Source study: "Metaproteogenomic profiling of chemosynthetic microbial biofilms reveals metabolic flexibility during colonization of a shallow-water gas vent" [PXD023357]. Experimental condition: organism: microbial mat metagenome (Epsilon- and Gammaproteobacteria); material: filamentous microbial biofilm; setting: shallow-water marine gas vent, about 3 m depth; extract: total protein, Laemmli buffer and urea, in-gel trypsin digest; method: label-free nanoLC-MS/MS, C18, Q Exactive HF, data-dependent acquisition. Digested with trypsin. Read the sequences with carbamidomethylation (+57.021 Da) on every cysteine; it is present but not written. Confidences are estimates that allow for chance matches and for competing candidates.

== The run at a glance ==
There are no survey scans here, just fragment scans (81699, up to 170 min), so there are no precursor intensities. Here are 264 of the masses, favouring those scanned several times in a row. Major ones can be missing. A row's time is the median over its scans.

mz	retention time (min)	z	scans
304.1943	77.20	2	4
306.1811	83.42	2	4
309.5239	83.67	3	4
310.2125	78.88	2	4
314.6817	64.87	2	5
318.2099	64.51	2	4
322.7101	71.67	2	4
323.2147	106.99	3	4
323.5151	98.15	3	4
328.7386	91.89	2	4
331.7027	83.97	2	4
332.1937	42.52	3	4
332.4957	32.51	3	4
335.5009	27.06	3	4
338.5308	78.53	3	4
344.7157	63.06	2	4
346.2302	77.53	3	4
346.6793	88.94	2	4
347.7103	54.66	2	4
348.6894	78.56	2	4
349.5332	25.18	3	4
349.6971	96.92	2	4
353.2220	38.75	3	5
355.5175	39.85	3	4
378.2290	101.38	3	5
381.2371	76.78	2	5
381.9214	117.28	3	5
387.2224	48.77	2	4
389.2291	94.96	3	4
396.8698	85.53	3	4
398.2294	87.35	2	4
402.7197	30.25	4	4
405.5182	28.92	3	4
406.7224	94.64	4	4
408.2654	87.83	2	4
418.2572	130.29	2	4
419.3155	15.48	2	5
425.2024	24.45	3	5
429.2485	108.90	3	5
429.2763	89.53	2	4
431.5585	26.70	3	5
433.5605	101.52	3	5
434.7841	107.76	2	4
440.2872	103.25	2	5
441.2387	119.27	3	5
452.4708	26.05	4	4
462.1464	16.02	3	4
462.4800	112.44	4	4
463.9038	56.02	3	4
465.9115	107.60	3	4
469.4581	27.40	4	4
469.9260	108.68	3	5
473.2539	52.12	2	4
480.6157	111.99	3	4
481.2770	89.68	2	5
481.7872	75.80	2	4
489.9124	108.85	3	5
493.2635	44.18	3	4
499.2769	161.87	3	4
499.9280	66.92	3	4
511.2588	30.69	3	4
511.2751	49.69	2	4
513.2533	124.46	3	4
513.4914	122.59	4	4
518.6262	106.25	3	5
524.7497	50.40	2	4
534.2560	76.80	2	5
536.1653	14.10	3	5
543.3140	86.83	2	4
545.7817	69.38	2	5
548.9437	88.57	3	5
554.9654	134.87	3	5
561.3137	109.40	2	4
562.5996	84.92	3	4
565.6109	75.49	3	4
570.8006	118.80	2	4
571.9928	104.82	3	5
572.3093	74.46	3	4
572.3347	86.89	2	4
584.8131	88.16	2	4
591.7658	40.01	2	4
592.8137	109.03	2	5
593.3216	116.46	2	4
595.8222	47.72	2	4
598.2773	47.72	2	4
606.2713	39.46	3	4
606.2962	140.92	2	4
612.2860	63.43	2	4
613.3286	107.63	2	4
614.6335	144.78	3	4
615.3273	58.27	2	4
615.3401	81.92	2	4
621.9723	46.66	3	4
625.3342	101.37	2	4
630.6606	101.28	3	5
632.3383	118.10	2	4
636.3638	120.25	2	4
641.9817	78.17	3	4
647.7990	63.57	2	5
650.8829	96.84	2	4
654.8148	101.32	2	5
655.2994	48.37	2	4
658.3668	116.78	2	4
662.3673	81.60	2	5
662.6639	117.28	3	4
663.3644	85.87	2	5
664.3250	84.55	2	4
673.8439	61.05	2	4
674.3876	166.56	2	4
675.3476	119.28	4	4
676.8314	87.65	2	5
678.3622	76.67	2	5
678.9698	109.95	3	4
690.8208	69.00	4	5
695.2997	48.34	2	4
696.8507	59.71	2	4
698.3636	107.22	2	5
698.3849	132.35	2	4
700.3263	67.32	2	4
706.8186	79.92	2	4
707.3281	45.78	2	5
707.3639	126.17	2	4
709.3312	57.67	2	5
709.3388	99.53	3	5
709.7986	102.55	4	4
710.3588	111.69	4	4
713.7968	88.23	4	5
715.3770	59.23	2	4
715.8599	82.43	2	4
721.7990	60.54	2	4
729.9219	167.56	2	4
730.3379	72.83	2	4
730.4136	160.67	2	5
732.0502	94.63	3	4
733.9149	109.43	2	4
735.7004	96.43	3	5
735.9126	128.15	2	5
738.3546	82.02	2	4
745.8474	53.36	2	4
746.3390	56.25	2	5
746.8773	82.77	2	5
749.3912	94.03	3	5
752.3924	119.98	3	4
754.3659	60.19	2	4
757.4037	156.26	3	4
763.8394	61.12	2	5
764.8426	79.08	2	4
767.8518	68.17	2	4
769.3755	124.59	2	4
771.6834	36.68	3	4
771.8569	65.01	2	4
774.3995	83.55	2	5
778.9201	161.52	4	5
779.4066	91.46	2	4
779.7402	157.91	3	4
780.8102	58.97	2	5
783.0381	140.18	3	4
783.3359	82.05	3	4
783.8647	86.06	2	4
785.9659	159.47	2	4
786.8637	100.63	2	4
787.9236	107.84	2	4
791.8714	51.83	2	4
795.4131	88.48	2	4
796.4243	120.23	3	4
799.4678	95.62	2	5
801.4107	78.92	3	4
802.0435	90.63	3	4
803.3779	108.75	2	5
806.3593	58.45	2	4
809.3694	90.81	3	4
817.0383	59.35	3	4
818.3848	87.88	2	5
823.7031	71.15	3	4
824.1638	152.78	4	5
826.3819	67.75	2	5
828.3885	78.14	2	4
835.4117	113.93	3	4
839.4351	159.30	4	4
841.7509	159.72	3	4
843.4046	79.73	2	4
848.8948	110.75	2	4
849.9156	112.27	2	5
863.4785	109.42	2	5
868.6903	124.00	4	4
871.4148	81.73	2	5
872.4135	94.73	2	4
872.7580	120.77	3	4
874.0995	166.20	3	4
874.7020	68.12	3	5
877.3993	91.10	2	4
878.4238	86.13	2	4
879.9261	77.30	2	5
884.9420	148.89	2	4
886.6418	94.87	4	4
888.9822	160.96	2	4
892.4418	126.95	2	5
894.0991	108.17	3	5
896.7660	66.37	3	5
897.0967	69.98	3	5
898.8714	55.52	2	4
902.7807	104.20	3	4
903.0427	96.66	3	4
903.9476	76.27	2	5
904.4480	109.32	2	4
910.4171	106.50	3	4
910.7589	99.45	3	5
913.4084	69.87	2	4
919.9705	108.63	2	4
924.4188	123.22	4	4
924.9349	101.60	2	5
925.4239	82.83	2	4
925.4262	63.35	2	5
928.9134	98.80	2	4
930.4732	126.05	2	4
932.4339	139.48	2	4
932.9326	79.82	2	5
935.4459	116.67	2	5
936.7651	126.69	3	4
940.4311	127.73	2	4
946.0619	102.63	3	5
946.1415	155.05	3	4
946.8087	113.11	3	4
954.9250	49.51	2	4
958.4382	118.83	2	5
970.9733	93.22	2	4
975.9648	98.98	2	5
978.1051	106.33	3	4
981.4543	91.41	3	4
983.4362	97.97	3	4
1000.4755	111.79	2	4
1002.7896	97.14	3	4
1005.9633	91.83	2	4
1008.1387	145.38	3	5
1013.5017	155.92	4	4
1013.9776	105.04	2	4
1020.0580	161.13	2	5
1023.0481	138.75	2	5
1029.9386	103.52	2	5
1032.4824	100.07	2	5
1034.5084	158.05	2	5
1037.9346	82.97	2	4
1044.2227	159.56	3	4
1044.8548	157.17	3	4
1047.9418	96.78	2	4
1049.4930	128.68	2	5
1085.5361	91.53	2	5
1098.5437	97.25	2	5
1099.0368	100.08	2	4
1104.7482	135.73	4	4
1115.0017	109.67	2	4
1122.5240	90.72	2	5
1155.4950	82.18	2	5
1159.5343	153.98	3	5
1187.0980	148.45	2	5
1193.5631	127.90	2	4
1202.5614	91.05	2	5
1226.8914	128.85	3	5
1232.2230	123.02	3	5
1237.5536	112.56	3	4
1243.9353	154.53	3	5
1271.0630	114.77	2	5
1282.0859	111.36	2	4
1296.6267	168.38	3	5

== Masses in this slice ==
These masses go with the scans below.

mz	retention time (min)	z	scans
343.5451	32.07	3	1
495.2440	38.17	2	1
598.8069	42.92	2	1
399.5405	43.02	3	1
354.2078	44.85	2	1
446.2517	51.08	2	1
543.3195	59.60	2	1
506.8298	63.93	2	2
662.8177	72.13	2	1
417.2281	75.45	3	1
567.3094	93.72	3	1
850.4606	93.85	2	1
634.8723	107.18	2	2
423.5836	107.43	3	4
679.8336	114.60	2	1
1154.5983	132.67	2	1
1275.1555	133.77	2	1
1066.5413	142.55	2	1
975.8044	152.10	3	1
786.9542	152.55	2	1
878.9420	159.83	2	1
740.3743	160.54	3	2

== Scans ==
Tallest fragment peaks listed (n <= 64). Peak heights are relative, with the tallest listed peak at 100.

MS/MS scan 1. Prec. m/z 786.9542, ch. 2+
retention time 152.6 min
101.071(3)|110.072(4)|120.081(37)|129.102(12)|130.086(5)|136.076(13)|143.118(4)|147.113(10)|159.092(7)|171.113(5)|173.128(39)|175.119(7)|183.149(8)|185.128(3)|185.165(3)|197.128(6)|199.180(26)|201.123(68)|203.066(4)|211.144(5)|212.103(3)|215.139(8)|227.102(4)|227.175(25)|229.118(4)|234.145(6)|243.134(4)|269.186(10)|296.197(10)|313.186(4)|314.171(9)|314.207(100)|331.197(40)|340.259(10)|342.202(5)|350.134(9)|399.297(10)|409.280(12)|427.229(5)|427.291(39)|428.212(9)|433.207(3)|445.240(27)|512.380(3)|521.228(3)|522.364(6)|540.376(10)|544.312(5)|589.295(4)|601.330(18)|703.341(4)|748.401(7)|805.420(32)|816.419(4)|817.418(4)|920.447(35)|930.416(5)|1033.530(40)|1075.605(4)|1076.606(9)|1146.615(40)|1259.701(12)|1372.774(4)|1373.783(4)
Ion assignments: 147.113: y1 +K, 234.145: y2 +S, 331.197: y3 +P, 445.240: y4 +N, 544.312: y5 +V, 601.330: y6 +G, 748.401: y7 +F, 805.420: y8 +G, 920.447: y9 +D, 1033.530: y10 +L, 1146.615: y11 +I, 1259.701: y12 +L, 215.139: b2 +TL, 314.207: b3 +V, 427.291: b4 +L, 540.376: b5 +I, 129.102: y1-H2O, 130.086: y1-NH3, 313.186: y3-H2O, 314.171: y3-NH3, 427.229: y4-H2O, 428.212: y4-NH3, 197.128: b2-H2O, 296.197: b3-H2O, 409.280: b4-H2O, 522.364: b5-H2O, 399.297: a4, 512.380: a5, 199.180: int(LI-CO), 201.123: int(LD-CO), 212.103: int(NP), 227.175: int(LI), 229.118: int(LD), 340.259: int(LIL), 342.202: int(ILD), 433.207: int(LDGF), 120.081: Imm-F
Peptide call: TLVLILDGFGVNPSK 75%

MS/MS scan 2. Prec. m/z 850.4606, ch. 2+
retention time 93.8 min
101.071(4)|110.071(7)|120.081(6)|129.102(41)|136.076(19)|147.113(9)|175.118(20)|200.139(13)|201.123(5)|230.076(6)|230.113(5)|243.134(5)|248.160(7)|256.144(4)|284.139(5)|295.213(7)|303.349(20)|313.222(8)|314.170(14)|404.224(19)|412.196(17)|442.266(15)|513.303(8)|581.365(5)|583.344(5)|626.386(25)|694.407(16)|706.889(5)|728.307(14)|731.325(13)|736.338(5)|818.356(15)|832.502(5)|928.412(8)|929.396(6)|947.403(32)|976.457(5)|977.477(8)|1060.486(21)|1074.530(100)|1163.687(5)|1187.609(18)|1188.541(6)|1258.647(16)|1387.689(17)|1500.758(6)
Ion assignments: 147.113: y1 +K, 248.160: y2 +T, 977.477: y9, 1074.530: y10 +P, 1187.609: y11 +L, 1258.647: y12 +A, 1387.689: y13 +E, 200.139: b2 +AK, 313.222: b3 +L, 442.266: b4 +E, 513.303: b5 +A, 626.386: b6 +L, 129.102: y1-H2O, 295.213: b3-H2O, 201.123: int(VT), 243.134: int(LE), 314.170: int(LEA)
Peptide call: AKLEALPEESVADVTK 99%

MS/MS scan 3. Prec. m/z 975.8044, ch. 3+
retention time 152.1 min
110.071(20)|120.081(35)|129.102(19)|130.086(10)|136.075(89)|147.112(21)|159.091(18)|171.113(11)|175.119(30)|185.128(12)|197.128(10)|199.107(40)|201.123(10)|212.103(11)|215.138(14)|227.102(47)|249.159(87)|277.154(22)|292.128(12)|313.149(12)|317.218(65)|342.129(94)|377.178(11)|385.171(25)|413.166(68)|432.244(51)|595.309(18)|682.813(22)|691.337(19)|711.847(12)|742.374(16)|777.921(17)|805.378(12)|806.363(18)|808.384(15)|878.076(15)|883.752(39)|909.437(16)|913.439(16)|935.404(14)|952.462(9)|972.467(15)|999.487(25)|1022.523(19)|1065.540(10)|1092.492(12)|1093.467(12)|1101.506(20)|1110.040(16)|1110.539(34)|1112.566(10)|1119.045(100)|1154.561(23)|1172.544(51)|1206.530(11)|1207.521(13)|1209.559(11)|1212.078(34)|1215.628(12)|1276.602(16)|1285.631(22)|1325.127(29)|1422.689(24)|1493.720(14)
Ion assignments: 147.112: y1 +K, 1206.530: y10, 913.439: y16 2+, 1119.045: y20 2+, 1154.561: y21 2+ +A, 1212.078: y22 2+ +D, 1325.127: y24 2+ +PE, 883.752: y24 3+, 277.154: b2 +LY, 1276.602: b23 2+, 129.102: y1-H2O, 130.086: y1-NH3, 1110.040: y20-H2O 2+, 1110.539: y20-NH3 2+, 249.159: a2, 313.149: int(PNT), 342.129: int(PED), 413.166: int(PEDA), 110.071: Imm-H, 120.081: Imm-F, 136.075: Imm-Y
Peptide call: LYPEDAPNTVANLAHLAQEGFYDNLK and a sodium ion in place of a proton (+21.982 Da), position not fixed by the fragments 40%

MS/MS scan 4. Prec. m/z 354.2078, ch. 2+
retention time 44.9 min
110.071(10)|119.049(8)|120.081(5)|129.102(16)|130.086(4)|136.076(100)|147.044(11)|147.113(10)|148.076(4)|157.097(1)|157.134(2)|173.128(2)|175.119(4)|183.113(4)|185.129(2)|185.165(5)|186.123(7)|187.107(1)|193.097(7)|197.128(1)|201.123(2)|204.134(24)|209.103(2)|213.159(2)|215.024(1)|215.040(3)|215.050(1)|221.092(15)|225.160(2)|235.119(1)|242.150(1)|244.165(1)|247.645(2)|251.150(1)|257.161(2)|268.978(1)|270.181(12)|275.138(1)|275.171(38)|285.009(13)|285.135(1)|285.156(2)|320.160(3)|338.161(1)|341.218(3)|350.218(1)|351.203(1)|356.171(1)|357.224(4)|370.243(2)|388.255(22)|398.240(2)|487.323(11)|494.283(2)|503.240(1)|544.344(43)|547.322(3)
Ion assignments: 147.113: y1 +K, 204.134: y2 +G, 275.171: y3 +A, 388.255: y4 +I, 487.323: y5 +V, 244.165: y5 2+, 544.344: y6 +G, 221.092: b2 +YG, 320.160: b3 +V, 129.102: y1-H2O, 130.086: y1-NH3, 186.123: y2-H2O, 187.107: y2-NH3, 257.161: y3-H2O, 370.243: y4-H2O, 193.097: a2, 157.097: int(GV), 157.134: int(IA-CO), 185.129: int(IA), 185.165: int(VI-CO), 213.159: int(VI), 242.150: int(IAG), 270.181: int(GVI), 341.218: int(GVIA), 136.076: Imm-Y
Peptide call: YGVIAGK 99%

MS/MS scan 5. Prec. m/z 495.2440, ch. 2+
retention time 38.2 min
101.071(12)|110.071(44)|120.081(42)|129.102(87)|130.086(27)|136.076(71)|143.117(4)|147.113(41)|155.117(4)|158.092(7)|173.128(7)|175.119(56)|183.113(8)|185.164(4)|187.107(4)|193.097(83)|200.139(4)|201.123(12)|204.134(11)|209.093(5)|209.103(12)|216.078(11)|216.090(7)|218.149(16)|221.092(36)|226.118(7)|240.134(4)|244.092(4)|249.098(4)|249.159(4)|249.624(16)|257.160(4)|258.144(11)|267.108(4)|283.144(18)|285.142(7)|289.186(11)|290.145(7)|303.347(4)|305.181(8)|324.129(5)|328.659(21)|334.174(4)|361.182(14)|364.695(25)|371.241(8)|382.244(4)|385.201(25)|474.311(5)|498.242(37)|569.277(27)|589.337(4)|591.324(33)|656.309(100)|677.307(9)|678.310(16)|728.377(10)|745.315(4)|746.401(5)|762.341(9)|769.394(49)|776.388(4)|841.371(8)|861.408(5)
Ion assignments: 175.119: y1 +R, 290.145: y2 +D, 361.182: y3 +A, 498.242: y4 +H, 249.624: y4 2+, 569.277: y5 +A, 285.142: y5 2+, 656.309: y6 +S, 328.659: y6 2+, 769.394: y7 +I, 385.201: y7 2+, 221.092: b2 +GY, 334.174: b3 +I, 158.092: y1-NH3, 193.097: a2, 173.128: int(IS-CO), 183.113: int(IS-H2O), 201.123: int(IS), 209.103: int(AH), 324.129: int(HAD), 110.071: Imm-H, 136.076: Imm-Y
Peptide call: GYISAHADR 99%

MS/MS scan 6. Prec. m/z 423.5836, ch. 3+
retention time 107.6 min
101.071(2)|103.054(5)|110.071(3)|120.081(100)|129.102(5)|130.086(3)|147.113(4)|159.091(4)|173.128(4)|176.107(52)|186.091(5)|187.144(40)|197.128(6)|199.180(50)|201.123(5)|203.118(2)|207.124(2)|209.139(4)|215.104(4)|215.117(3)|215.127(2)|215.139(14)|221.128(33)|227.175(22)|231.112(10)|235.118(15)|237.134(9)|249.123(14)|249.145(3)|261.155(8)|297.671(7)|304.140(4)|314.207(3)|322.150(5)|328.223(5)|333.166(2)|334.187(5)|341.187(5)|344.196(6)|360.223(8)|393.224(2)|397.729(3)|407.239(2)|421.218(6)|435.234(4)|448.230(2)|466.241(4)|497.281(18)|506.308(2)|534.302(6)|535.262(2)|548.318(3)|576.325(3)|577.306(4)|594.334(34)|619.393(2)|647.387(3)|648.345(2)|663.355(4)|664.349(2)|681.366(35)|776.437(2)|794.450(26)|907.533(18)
Ion assignments: 147.113: y1 +K, 261.155: y2 +N, 360.223: y3 +V, 497.281: y4 +H, 249.145: y4 2+, 594.334: y5 +P, 297.671: y5 2+, 681.366: y6 +S, 341.187: y6 2+, 794.450: y7 +I, 397.729: y7 2+, 907.533: y8 +L, 249.123: b2 +FT, 129.102: y1-H2O, 130.086: y1-NH3, 577.306: y5-NH3, 663.355: y6-H2O, 776.437: y7-H2O, 231.112: b2-H2O, 344.196: b3-H2O, 221.128: a2, 173.128: int(IS-CO), 187.144: int(TI-CO), 197.128: int(TI-H2O), 199.180: int(IL-CO), 201.123: int(IS), 207.124: int(PH-CO), 209.139: int(HV-CO), 215.139: int(TI), 227.175: int(IL), 235.118: int(PH), 237.134: int(HV), 304.140: int(SPH-H2O), 314.207: int(LIS), 322.150: int(SPH), 328.223: int(TIL), 334.187: int(PHV), 421.218: int(SPHV), 435.234: int(ISPH), 448.230: int(PHVN), 110.071: Imm-H, 120.081: Imm-F
Peptide call: FTILISPHVNK 99%

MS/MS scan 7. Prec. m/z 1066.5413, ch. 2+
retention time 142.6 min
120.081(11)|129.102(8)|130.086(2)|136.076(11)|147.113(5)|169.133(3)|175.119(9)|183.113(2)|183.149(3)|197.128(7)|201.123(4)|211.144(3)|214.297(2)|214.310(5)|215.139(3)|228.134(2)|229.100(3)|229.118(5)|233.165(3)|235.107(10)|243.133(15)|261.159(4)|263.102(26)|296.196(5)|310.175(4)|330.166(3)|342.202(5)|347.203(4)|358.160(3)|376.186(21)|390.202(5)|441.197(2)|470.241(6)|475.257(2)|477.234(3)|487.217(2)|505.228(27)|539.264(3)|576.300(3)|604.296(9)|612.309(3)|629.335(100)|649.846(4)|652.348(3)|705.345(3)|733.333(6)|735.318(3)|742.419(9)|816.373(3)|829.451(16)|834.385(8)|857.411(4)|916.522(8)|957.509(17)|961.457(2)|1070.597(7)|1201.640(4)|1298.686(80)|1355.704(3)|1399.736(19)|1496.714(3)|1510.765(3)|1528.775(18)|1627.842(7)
Ion assignments: 175.119: y1 +R, 347.203: y3 +TA, 475.257: y5 +GA, 629.335: y7 +PG, 742.419: y8 +I, 1627.842: y16, 263.102: b2 +DF, 376.186: b3 +I, 505.228: b4 +E, 612.309: y7-NH3, 487.217: b4-H2O, 235.107: a2, 477.234: a4, 390.202: int(FIE), 120.081: Imm-F
Peptide call: DFIEAETPM[+15.9949]LQVIPGGATAR 90%

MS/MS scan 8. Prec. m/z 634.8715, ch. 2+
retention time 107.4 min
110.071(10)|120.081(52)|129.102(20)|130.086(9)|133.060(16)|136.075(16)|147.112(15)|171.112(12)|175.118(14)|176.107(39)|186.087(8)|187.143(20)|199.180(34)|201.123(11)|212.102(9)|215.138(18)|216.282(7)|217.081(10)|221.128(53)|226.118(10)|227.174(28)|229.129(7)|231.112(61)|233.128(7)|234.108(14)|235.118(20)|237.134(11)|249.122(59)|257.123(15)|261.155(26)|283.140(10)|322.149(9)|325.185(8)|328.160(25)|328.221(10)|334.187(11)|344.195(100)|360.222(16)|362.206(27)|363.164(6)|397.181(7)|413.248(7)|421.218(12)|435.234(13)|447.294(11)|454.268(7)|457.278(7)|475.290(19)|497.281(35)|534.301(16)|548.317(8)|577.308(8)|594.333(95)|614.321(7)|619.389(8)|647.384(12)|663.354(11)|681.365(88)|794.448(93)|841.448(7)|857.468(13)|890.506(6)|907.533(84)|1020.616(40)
The same neutral mass as scan 6, at another charge and at about the same time. Recurring here: scan 6's y1, y2, y3, y4, y5, y6, y7 and y8.
Ion assignments: 147.112: y1 +K, 261.155: y2 +N, 360.222: y3 +V, 497.281: y4 +H, 594.333: y5 +P, 681.365: y6 +S, 794.448: y7 +I, 907.533: y8 +L, 454.268: y8 2+, 1020.616: y9 +I, 249.122: b2 +FT, 362.206: b3 +I, 475.290: b4 +L, 129.102: y1-H2O, 130.086: y1-NH3, 577.308: y5-NH3, 663.354: y6-H2O, 890.506: y8-NH3, 231.112: b2-H2O, 344.195: b3-H2O, 457.278: b4-H2O, 221.128: a2, 447.294: a4, 187.143: int(TI-CO), 199.180: int(IL-CO), 201.123: int(IS), 215.138: int(TI), 227.174: int(IL), 235.118: int(PH), 237.134: int(HV), 322.149: int(SPH), 328.221: int(TIL), 334.187: int(PHV), 421.218: int(SPHV), 435.234: int(ISPH), 110.071: Imm-H, 120.081: Imm-F
Peptide call: FTILISPHVNK 99%

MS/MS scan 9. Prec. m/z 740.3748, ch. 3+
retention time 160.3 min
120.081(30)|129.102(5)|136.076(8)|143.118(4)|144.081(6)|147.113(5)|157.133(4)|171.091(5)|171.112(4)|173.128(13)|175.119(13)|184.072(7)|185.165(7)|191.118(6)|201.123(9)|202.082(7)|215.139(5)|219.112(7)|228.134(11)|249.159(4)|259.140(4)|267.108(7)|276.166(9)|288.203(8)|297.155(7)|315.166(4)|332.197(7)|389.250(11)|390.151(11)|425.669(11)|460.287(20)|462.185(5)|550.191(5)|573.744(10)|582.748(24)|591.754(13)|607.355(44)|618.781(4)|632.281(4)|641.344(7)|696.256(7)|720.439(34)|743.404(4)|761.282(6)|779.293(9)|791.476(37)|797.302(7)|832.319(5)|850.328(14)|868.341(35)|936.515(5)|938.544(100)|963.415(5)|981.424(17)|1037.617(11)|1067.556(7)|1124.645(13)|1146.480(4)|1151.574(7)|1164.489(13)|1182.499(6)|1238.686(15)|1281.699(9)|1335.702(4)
Ion assignments: 175.119: y1 +R, 276.166: y2 +T, 389.250: y3 +L, 460.287: y4 +A, 607.355: y5 +F, 720.439: y6 +L, 791.476: y7 +A, 938.544: y8 +F, 1037.617: y9 +V, 1124.645: y10 +S, 1238.686: y11 +N, 267.108: b2 +EH, 696.256: b6, 797.302: b7 +T, 868.341: b8 +A, 981.424: b9 +L, 1182.499: b11 +NS, 591.754: b11 2+, 259.140: y2-NH3, 550.191: b5-H2O, 779.293: b7-H2O, 390.151: b7-H2O 2+, 850.328: b8-H2O, 425.669: b8-H2O 2+, 963.415: b9-H2O, 1164.489: b11-H2O, 582.748: b11-H2O 2+, 632.281: b12-H2O 2+, 184.072: int(NS-H2O), 191.118: int(FA-CO), 202.082: int(NS), 215.139: int(LT), 219.112: int(FA), 228.134: int(LN), 297.155: int(LNS-H2O), 315.166: int(LNS), 332.197: int(FAL), 120.081: Imm-F
Peptide call: EHGDEQTALNSVFALFALTR 99%

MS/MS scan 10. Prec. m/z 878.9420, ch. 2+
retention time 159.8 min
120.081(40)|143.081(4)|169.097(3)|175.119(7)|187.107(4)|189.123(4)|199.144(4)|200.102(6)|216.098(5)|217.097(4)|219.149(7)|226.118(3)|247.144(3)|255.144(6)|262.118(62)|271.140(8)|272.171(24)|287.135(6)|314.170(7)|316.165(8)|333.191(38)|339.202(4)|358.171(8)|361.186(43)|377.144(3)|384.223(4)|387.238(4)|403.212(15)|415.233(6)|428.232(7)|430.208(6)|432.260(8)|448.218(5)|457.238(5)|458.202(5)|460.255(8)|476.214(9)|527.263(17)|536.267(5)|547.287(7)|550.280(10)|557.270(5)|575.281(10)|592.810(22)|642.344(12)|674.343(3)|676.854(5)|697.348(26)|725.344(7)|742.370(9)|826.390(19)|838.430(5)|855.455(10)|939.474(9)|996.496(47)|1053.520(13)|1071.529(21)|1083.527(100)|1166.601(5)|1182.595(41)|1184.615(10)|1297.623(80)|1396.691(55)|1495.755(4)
Ion assignments: 175.119: y1 +R, 272.171: y2 +P, 403.212: y3 +M, 550.280: y4 +F, 697.348: y5 +F, 826.390: y6 +E, 939.474: y7 +L, 996.496: y8 +G, 1083.527: y9 +S, 1182.595: y10 +V, 1297.623: y11 +D, 1396.691: y12 +V, 1495.755: y13 +V, 262.118: b3 +GGF, 361.186: b4 +V, 460.255: b5 +V, 575.281: b6 +D, 674.343: b7 +V, 255.144: y2-NH3, 557.270: b6-H2O, 333.191: a4, 432.260: a5, 547.287: a6, 169.097: int(VS-H2O), 187.107: int(VS), 199.144: int(VV), 219.149: int(FV-CO), 247.144: int(FV), 314.170: int(VVD), 120.081: Imm-F
Peptide call: GGFVVDVSGLEFFMPR 99%
Further peaks fit a co-eluting peptide: QAAITQEISEIVSGAAAV (2+), giving 189.123: y2, 200.102: b2, 271.140: b3, 384.223: b4, 742.370: b7, 855.455: b8, 1071.529: b10, 1184.615: b11

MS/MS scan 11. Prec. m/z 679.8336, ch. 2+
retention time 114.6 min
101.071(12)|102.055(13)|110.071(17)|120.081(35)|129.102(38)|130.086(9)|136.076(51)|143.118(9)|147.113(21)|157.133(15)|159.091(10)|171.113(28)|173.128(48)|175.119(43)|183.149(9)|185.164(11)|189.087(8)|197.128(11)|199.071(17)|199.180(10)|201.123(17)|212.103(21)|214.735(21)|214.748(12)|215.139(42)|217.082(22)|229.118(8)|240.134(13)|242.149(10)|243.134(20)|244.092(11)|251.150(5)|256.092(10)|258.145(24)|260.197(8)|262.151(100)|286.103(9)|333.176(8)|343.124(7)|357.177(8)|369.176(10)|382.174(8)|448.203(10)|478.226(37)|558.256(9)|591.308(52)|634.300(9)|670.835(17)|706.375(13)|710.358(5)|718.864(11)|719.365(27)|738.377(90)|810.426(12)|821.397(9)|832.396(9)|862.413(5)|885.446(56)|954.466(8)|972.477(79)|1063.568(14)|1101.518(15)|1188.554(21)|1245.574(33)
Ion assignments: 175.119: y1 +R, 262.151: y2 +S, 478.226: y4 +TD, 591.308: y5 +I, 738.377: y6 +F, 885.446: y7 +F, 972.477: y8 +S, 1101.518: y9 +E, 1188.554: y10 +S, 1245.574: y11 +G, 171.113: b2 +LG, 258.145: b3 +S, 954.466: y8-H2O, 240.134: b3-H2O, 369.176: b4-H2O, 143.118: a2, 189.087: int(SE-CO), 197.128: int(IT-H2O), 199.071: int(SE-H2O), 215.139: int(IT), 217.082: int(SE), 382.174: int(SFF), 102.055: Imm-E, 120.081: Imm-F
Peptide call: LGSESFFITDSR 99%

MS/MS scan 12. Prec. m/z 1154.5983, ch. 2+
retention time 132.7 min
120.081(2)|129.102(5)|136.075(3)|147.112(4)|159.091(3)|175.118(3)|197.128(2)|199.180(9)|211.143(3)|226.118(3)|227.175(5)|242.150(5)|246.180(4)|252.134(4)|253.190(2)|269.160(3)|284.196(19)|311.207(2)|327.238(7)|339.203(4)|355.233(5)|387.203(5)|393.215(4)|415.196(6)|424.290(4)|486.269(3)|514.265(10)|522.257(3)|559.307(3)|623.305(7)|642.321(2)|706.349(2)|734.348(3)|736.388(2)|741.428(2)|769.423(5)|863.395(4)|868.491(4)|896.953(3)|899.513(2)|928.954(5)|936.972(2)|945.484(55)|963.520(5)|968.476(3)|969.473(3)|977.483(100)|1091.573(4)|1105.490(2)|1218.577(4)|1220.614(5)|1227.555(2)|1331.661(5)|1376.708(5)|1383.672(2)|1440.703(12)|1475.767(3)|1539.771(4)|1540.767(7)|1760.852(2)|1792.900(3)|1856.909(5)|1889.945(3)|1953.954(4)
Ion assignments: 147.112: y1 +K, 246.180: y2 +V, 393.215: y3 +M[+15.9949], 522.257: y4 +E, 623.305: y5 +T, 736.388: y6 +L, 963.520: y9 +GGL, 1091.573: y10 +Q, 1220.614: y11 +E, 1383.672: y12 +Y, 1440.703: y13 +G, 1539.771: y14 +V, 1856.909: y17 +PGY, 928.954: y17 2+, 1953.954: y18 +P, 977.483: y18 2+, 227.175: b2 +LI, 284.196: b3 +G, 355.233: b4 +A, 769.423: b8, 868.491: b9 +V, 129.102: y1-H2O, 559.307: y5-CH4SO, 899.513: y9-CH4SO, 1376.708: y13-CH4SO, 1475.767: y14-CH4SO, 1792.900: y17-CH4SO, 896.953: y17-CH4SO 2+, 945.484: y18-CH4SO 2+, 968.476: y18-H2O 2+, 199.180: a2, 327.238: a4, 741.428: a8, 226.118: int(GAP), 242.150: int(IGA), 252.134: int(PPG), 339.203: int(IGAP), 415.196: int(PPGY), 514.265: int(PPGYV), 136.075: Imm-Y, 1540.767: y14 M+1
Peptide call: LIGAPPGYVGYEQGGLLTEM[+15.9949]VK 99%

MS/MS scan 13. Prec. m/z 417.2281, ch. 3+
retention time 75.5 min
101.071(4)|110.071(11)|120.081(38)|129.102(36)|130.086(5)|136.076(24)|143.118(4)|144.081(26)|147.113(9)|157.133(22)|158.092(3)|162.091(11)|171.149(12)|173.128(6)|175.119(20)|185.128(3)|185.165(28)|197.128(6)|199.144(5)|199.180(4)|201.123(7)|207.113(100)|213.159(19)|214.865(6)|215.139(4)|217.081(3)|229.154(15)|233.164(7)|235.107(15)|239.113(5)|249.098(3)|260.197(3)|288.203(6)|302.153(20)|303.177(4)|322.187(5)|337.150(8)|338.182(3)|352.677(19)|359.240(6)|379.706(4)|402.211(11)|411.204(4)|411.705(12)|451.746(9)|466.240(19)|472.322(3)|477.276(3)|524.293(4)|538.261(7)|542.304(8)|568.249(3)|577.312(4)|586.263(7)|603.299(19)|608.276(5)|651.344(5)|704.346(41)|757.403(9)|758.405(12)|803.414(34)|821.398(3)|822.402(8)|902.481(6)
Ion assignments: 175.119: y1 +R, 303.177: y2 +Q, 466.240: y3 +Y, 603.299: y4 +H, 302.153: y4 2+, 704.346: y5 +T, 352.677: y5 2+, 803.414: y6 +V, 402.211: y6 2+, 902.481: y7 +V, 451.746: y7 2+, 235.107: b2 +SF, 158.092: y1-NH3, 207.113: a2, 171.149: int(VV-CO), 173.128: int(VT-CO), 185.165: int(IV-CO), 199.144: int(VV), 201.123: int(VT), 213.159: int(IV), 239.113: int(TH), 338.182: int(VTH), 101.071: Imm-Q, 110.071: Imm-H, 120.081: Imm-F, 136.076: Imm-Y
Peptide call: SFIVVTHYQR 99%

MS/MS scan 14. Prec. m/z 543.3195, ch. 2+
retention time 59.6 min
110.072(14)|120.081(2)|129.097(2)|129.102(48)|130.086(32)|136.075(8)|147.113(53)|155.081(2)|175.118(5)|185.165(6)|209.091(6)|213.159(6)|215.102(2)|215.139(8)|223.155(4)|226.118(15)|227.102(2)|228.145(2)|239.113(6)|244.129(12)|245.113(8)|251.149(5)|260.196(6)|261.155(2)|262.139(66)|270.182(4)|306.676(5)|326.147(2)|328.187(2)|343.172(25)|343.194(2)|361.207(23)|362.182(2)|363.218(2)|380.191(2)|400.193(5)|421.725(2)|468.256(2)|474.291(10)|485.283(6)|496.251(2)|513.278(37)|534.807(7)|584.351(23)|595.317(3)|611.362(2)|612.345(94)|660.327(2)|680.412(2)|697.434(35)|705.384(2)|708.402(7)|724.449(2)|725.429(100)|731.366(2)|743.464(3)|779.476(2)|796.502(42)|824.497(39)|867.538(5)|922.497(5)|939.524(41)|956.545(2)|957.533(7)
Ion assignments: 147.113: y1 +K, 262.139: y2 +N[+0.9840], 361.207: y3 +V, 474.291: y4 +L, 743.464: y7 +GIV, 228.145: b2 +RA, 343.172: b3 +D, 400.193: b4 +G, 513.278: b5 +I, 612.345: b6 +V, 306.676: b6 2+, 725.429: b7 +L, 363.218: b7 2+, 824.497: b8 +V, 939.524: b9 +N[+0.9840], 129.102: y1-H2O, 130.086: y1-NH3, 244.129: y2-H2O, 245.113: y2-NH3, 343.194: y3-H2O, 326.147: b3-NH3, 496.251: b5-NH3, 595.317: b6-NH3, 708.402: b7-NH3, 922.497: b9-NH3, 485.283: a5, 584.351: a6, 697.434: a7, 796.502: a8, 534.807: p-NH3 2+, 185.165: int(IV-CO), 213.159: int(IV), 215.102: int(VN[+0.9840]), 270.182: int(GIV), 328.187: int(LVN[+0.9840])
Peptide call: RADGIVLVN[+0.9840]K 99%

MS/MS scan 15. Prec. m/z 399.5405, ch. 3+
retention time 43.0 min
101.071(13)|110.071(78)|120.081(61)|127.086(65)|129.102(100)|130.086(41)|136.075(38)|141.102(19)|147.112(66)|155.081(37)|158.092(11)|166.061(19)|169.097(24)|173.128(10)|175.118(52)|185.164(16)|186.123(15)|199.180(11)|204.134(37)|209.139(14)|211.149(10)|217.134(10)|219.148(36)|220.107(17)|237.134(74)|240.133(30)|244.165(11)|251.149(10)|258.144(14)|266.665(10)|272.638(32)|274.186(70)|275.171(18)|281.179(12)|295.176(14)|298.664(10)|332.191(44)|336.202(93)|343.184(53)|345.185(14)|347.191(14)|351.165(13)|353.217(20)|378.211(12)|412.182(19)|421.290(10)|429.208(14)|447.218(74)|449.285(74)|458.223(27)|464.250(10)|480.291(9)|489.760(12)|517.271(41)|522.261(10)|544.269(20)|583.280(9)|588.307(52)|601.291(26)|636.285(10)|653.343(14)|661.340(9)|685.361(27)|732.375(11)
Ion assignments: 147.112: y1 +K, 204.134: y2 +G, 275.171: y3 +A, 332.191: y4 +G, 447.218: y5 +N[+0.9840], 544.269: y6 +P, 272.638: y6 2+, 601.291: y7 +G, 237.134: b2 +VH, 336.202: b3 +V, 449.285: b4 +I, 298.664: b5 2+ +M[+15.9949], 653.343: b6 +G, 129.102: y1-H2O, 130.086: y1-NH3, 186.123: y2-H2O, 258.144: y3-NH3, 209.139: a2, 421.290: a4, 127.086: int(GP-CO), 155.081: int(GP), 110.071: Imm-H
Peptide call: VHVIM[+15.9949]GPN[+0.9840]GAGK 98%

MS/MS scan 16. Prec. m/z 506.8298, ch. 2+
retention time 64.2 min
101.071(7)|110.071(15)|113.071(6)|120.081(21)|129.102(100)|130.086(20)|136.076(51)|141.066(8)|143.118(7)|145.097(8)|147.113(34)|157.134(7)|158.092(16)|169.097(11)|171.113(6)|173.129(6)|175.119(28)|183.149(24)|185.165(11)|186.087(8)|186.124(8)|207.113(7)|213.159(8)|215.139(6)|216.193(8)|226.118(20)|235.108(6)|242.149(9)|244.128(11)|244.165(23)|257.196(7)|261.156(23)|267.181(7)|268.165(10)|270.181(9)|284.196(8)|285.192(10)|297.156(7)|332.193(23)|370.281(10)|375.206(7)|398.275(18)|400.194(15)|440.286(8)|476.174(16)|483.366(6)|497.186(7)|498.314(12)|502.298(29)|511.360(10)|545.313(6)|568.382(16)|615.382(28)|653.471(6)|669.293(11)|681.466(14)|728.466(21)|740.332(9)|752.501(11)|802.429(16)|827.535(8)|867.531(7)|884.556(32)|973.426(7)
Ion assignments: 147.113: y1 +K, 261.156: y2 +N, 332.193: y3 +A, 502.298: y5 +GI, 615.382: y6 +L, 728.466: y7 +I, 827.535: y8 +V, 884.556: y9 +G, 186.124: b2 +KG, 285.192: b3 +V, 398.275: b4 +I, 511.360: b5 +L, 568.382: b6 +G, 681.466: b7 +I, 752.501: b8 +A, 129.102: y1-H2O, 130.086: y1-NH3, 244.128: y2-NH3, 867.531: y9-NH3, 169.097: b2-NH3, 267.181: b3-H2O, 268.165: b3-NH3, 257.196: a3, 370.281: a4, 483.366: a5, 653.471: a7, 498.314: p-NH3 2+, 242.149: int(GIA), 270.181: int(GVI), 284.196: int(ILG)
Peptide call: KGVILGIANK 99%

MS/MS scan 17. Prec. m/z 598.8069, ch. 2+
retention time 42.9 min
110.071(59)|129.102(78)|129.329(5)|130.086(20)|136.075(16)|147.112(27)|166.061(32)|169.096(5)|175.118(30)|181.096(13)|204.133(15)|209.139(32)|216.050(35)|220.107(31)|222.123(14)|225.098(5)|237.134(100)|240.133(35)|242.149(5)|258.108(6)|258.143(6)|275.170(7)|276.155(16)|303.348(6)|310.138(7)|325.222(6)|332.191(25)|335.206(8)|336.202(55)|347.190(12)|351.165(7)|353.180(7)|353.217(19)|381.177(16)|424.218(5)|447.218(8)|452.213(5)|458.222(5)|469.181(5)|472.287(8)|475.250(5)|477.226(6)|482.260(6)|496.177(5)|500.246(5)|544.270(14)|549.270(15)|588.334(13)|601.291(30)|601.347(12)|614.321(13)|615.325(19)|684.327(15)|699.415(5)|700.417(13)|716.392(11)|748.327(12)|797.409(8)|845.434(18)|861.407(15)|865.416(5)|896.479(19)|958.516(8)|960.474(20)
The same neutral mass as scan 15, at another charge and at about the same time. Recurring here: scan 15's b3, y1, y2, y3, y4, y5, y6 and y7.
Ion assignments: 147.112: y1 +K, 204.133: y2 +G, 275.170: y3 +A, 332.191: y4 +G, 447.218: y5 +N[+0.9840], 544.270: y6 +P, 601.291: y7 +G, 748.327: y8 +M[+15.9949], 861.407: y9 +I, 960.474: y10 +V, 549.270: y11 2+ +H, 237.134: b2 +VH, 336.202: b3 +V, 865.416: b8, 129.102: y1-H2O, 130.086: y1-NH3, 258.143: y3-NH3, 684.327: y8-CH4SO, 797.409: y9-CH4SO, 896.479: y10-CH4SO, 209.139: a2, 110.071: Imm-H
Peptide call: VHVIM[+15.9949]GPN[+0.9840]GAGK 99%

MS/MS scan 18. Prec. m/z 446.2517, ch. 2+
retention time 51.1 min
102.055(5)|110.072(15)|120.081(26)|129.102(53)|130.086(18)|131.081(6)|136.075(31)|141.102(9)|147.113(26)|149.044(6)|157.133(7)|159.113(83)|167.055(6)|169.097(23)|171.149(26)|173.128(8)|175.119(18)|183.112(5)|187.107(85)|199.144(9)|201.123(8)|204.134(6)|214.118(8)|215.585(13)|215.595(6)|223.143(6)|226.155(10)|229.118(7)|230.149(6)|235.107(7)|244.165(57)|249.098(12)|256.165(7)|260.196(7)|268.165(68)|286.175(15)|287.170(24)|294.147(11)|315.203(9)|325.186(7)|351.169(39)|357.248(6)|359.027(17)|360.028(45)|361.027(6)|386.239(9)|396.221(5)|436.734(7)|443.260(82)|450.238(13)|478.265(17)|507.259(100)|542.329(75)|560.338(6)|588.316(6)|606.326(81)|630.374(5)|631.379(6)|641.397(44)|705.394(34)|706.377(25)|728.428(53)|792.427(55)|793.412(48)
Ion assignments: 147.113: y1 +K, 294.147: y2 +M[+15.9949], 351.169: y3 +G, 450.238: y4 +V, 507.259: y5 +G, 606.326: y6 +V, 705.394: y7 +V, 792.427: y8 +S, 187.107: b2 +VS, 286.175: b3 +V, 129.102: y1-H2O, 130.086: y1-NH3, 230.149: y2-CH4SO, 287.170: y3-CH4SO, 386.239: y4-CH4SO, 443.260: y5-CH4SO, 542.329: y6-CH4SO, 641.397: y7-CH4SO, 728.428: y8-CH4SO, 169.097: b2-H2O, 268.165: b3-H2O, 159.113: a2, 171.149: int(VV-CO), 199.144: int(VV), 214.118: int(GVG), 256.165: int(VVG)
Peptide call: VSVVGVGM[+15.9949]K 99%

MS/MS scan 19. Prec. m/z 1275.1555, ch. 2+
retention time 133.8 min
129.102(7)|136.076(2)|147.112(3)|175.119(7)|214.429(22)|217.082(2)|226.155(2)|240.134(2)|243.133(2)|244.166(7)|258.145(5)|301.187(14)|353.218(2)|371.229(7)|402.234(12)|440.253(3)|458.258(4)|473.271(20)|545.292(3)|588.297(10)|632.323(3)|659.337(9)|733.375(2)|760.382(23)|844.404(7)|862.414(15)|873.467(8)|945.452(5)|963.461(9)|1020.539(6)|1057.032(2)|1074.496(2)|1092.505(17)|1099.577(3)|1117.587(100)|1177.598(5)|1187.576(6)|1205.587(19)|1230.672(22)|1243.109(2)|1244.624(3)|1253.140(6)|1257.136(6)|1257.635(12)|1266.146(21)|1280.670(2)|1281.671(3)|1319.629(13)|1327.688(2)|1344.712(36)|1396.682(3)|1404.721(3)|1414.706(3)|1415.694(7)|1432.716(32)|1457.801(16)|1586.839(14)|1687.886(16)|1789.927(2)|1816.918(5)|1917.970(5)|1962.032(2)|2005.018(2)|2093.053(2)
Ion assignments: 147.112: y1 +K, 244.166: y2 +P, 301.187: y3 +G, 402.234: y4 +T, 473.271: y5 +A, 588.297: y6 +D, 659.337: y7 +A, 760.382: y8 +T, 873.467: y9 +I, 1020.539: y10 +F, 1117.587: y11 +P, 1230.672: y12 +L, 1344.712: y13 +N, 1457.801: y14 +I, 1586.839: y15 +E, 1687.886: y16 +T, 1816.918: y17 +E, 1917.970: y18 +T, 2005.018: y19 +S, 258.145: b2 +KE, 371.229: b3 +L, 458.258: b4 +S, 545.292: b5 +S, 632.323: b6 +S, 733.375: b7 +T, 862.414: b8 +E, 963.461: b9 +T, 1092.505: b10 +E, 1205.587: b11 +I, 1319.629: b12 +N, 1432.716: b13 +L, 1789.927: b16 +PFI, 129.102: y1-H2O, 226.155: y2-H2O, 1099.577: y11-H2O, 1327.688: y13-NH3, 240.134: b2-H2O, 353.218: b3-H2O, 440.253: b4-H2O, 844.404: b8-H2O, 945.452: b9-H2O, 1074.496: b10-H2O, 1187.576: b11-H2O, 1414.706: b13-H2O, 1415.694: b13-NH3, 1177.598: a11, 1404.721: a13, 1266.146: p-H2O 2+, 243.133: int(EL)
Peptide call: KELSSSTETEINLPFITADATGPK 99%

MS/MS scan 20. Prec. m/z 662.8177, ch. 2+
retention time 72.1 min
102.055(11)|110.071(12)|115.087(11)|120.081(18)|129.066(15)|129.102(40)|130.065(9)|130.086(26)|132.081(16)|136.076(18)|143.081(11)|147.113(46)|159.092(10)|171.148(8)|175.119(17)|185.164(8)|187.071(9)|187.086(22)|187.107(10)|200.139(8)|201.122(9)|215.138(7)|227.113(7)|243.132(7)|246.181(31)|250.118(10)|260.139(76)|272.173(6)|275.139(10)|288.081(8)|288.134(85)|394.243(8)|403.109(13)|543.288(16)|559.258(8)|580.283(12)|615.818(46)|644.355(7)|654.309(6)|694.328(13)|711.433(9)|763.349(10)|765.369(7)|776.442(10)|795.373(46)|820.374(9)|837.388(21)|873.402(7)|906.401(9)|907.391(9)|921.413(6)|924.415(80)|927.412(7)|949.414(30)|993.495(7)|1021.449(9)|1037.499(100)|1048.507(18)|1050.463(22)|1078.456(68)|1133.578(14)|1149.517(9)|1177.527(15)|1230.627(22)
Ion assignments: 147.113: y1 +K, 246.181: y2 +V, 765.369: y7, 559.258: b4, 763.349: b6 +GF, 820.374: b7 +G, 949.414: b8 +E, 1078.456: b9 +E, 1177.527: b10 +V, 129.102: y1-H2O, 130.086: y1-NH3, 227.113: b2-NH3, 921.413: a8, 1050.463: a9, 102.055: Imm-E, 120.081: Imm-F, 159.092: Imm-W
Peptide call: SRWEGFGEEVK selected as M+1 90%

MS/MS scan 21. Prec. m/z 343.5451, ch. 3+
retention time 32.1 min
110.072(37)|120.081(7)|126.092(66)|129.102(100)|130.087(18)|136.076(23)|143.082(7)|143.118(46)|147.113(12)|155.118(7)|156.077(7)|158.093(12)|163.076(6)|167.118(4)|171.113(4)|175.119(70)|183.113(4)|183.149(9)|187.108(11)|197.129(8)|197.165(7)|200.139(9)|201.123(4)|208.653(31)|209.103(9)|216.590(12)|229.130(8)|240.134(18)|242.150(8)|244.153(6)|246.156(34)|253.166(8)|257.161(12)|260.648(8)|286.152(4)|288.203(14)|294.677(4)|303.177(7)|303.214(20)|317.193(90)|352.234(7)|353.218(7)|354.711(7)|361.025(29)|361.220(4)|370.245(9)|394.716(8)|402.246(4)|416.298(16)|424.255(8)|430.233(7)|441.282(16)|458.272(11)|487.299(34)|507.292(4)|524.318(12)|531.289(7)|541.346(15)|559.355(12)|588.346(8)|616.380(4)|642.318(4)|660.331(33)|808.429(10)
Ion assignments: 175.119: y1 +R, 303.177: y2 +Q, 487.299: y4 +AL, 244.153: y4 2+, 588.346: y5 +T, 294.677: y5 2+, 441.282: b4, 158.093: y1-NH3, 286.152: y2-NH3, 424.255: b4-NH3, 524.318: b5-H2O
Peptide call: KLAQTALQR 55%; KLQATALQR 10%

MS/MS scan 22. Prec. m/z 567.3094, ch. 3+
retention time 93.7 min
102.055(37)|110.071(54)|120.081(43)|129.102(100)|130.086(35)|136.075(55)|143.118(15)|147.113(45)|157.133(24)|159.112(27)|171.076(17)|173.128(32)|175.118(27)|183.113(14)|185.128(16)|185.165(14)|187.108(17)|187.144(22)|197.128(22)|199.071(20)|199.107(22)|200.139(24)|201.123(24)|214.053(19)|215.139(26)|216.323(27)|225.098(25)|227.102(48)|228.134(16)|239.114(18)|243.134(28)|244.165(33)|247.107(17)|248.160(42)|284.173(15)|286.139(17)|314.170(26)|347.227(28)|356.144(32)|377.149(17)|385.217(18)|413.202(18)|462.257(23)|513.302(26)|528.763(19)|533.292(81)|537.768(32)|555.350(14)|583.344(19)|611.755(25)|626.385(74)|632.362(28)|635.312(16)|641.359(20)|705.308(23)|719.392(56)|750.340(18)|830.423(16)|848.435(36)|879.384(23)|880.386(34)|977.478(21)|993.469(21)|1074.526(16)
The same neutral mass as scan 2, in a different charge state and at about the same time. Shared peaks include that scan's b2, b5, b6, y1, y2, y9 and y10.
Ion assignments: 147.113: y1 +K, 248.160: y2 +T, 347.227: y3 +V, 462.257: y4 +D, 533.292: y5 +A, 632.362: y6 +V, 719.392: y7 +S, 848.435: y8 +E, 977.478: y9 +E, 1074.526: y10 +P, 537.768: y10 2+, 200.139: b2 +AK, 513.302: b5 +LEA, 626.385: b6 +L, 129.102: y1-H2O, 130.086: y1-NH3, 830.423: y8-H2O, 528.763: y10-H2O 2+, 183.113: b2-NH3, 286.139: int(VAD), 314.170: int(LEA), 356.144: int(PEE), 102.055: Imm-E
Peptide call: AKLEALPEESVADVTK 99%

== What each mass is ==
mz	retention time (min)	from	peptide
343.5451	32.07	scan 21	KLAQTALQR (uncertain)
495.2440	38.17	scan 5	GYISAHADR
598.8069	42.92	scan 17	VHVIM[+15.9949]GPN[+0.9840]GAGK
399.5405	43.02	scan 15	VHVIM[+15.9949]GPN[+0.9840]GAGK
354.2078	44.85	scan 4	YGVIAGK
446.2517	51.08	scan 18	VSVVGVGM[+15.9949]K
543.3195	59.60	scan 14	RADGIVLVN[+0.9840]K
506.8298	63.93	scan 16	KGVILGIANK
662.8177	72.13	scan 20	SRWEGFGEEVK selected as M+1
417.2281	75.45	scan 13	SFIVVTHYQR
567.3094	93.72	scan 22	AKLEALPEESVADVTK
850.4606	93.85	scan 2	AKLEALPEESVADVTK
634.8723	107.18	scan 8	FTILISPHVNK
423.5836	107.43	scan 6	FTILISPHVNK
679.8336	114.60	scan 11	LGSESFFITDSR
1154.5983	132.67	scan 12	LIGAPPGYVGYEQGGLLTEM[+15.9949]VK
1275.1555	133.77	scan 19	KELSSSTETEINLPFITADATGPK
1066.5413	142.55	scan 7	DFIEAETPM[+15.9949]LQVIPGGATAR
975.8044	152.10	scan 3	LYPEDAPNTVANLAHLAQEGFYDNLK and a sodium ion in place of a proton (+21.982 Da), position not fixed by the fragments (only a guess)
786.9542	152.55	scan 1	TLVLILDGFGVNPSK (uncertain)
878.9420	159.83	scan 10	GGFVVDVSGLEFFMPR
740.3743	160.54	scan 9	EHGDEQTALNSVFALFALTR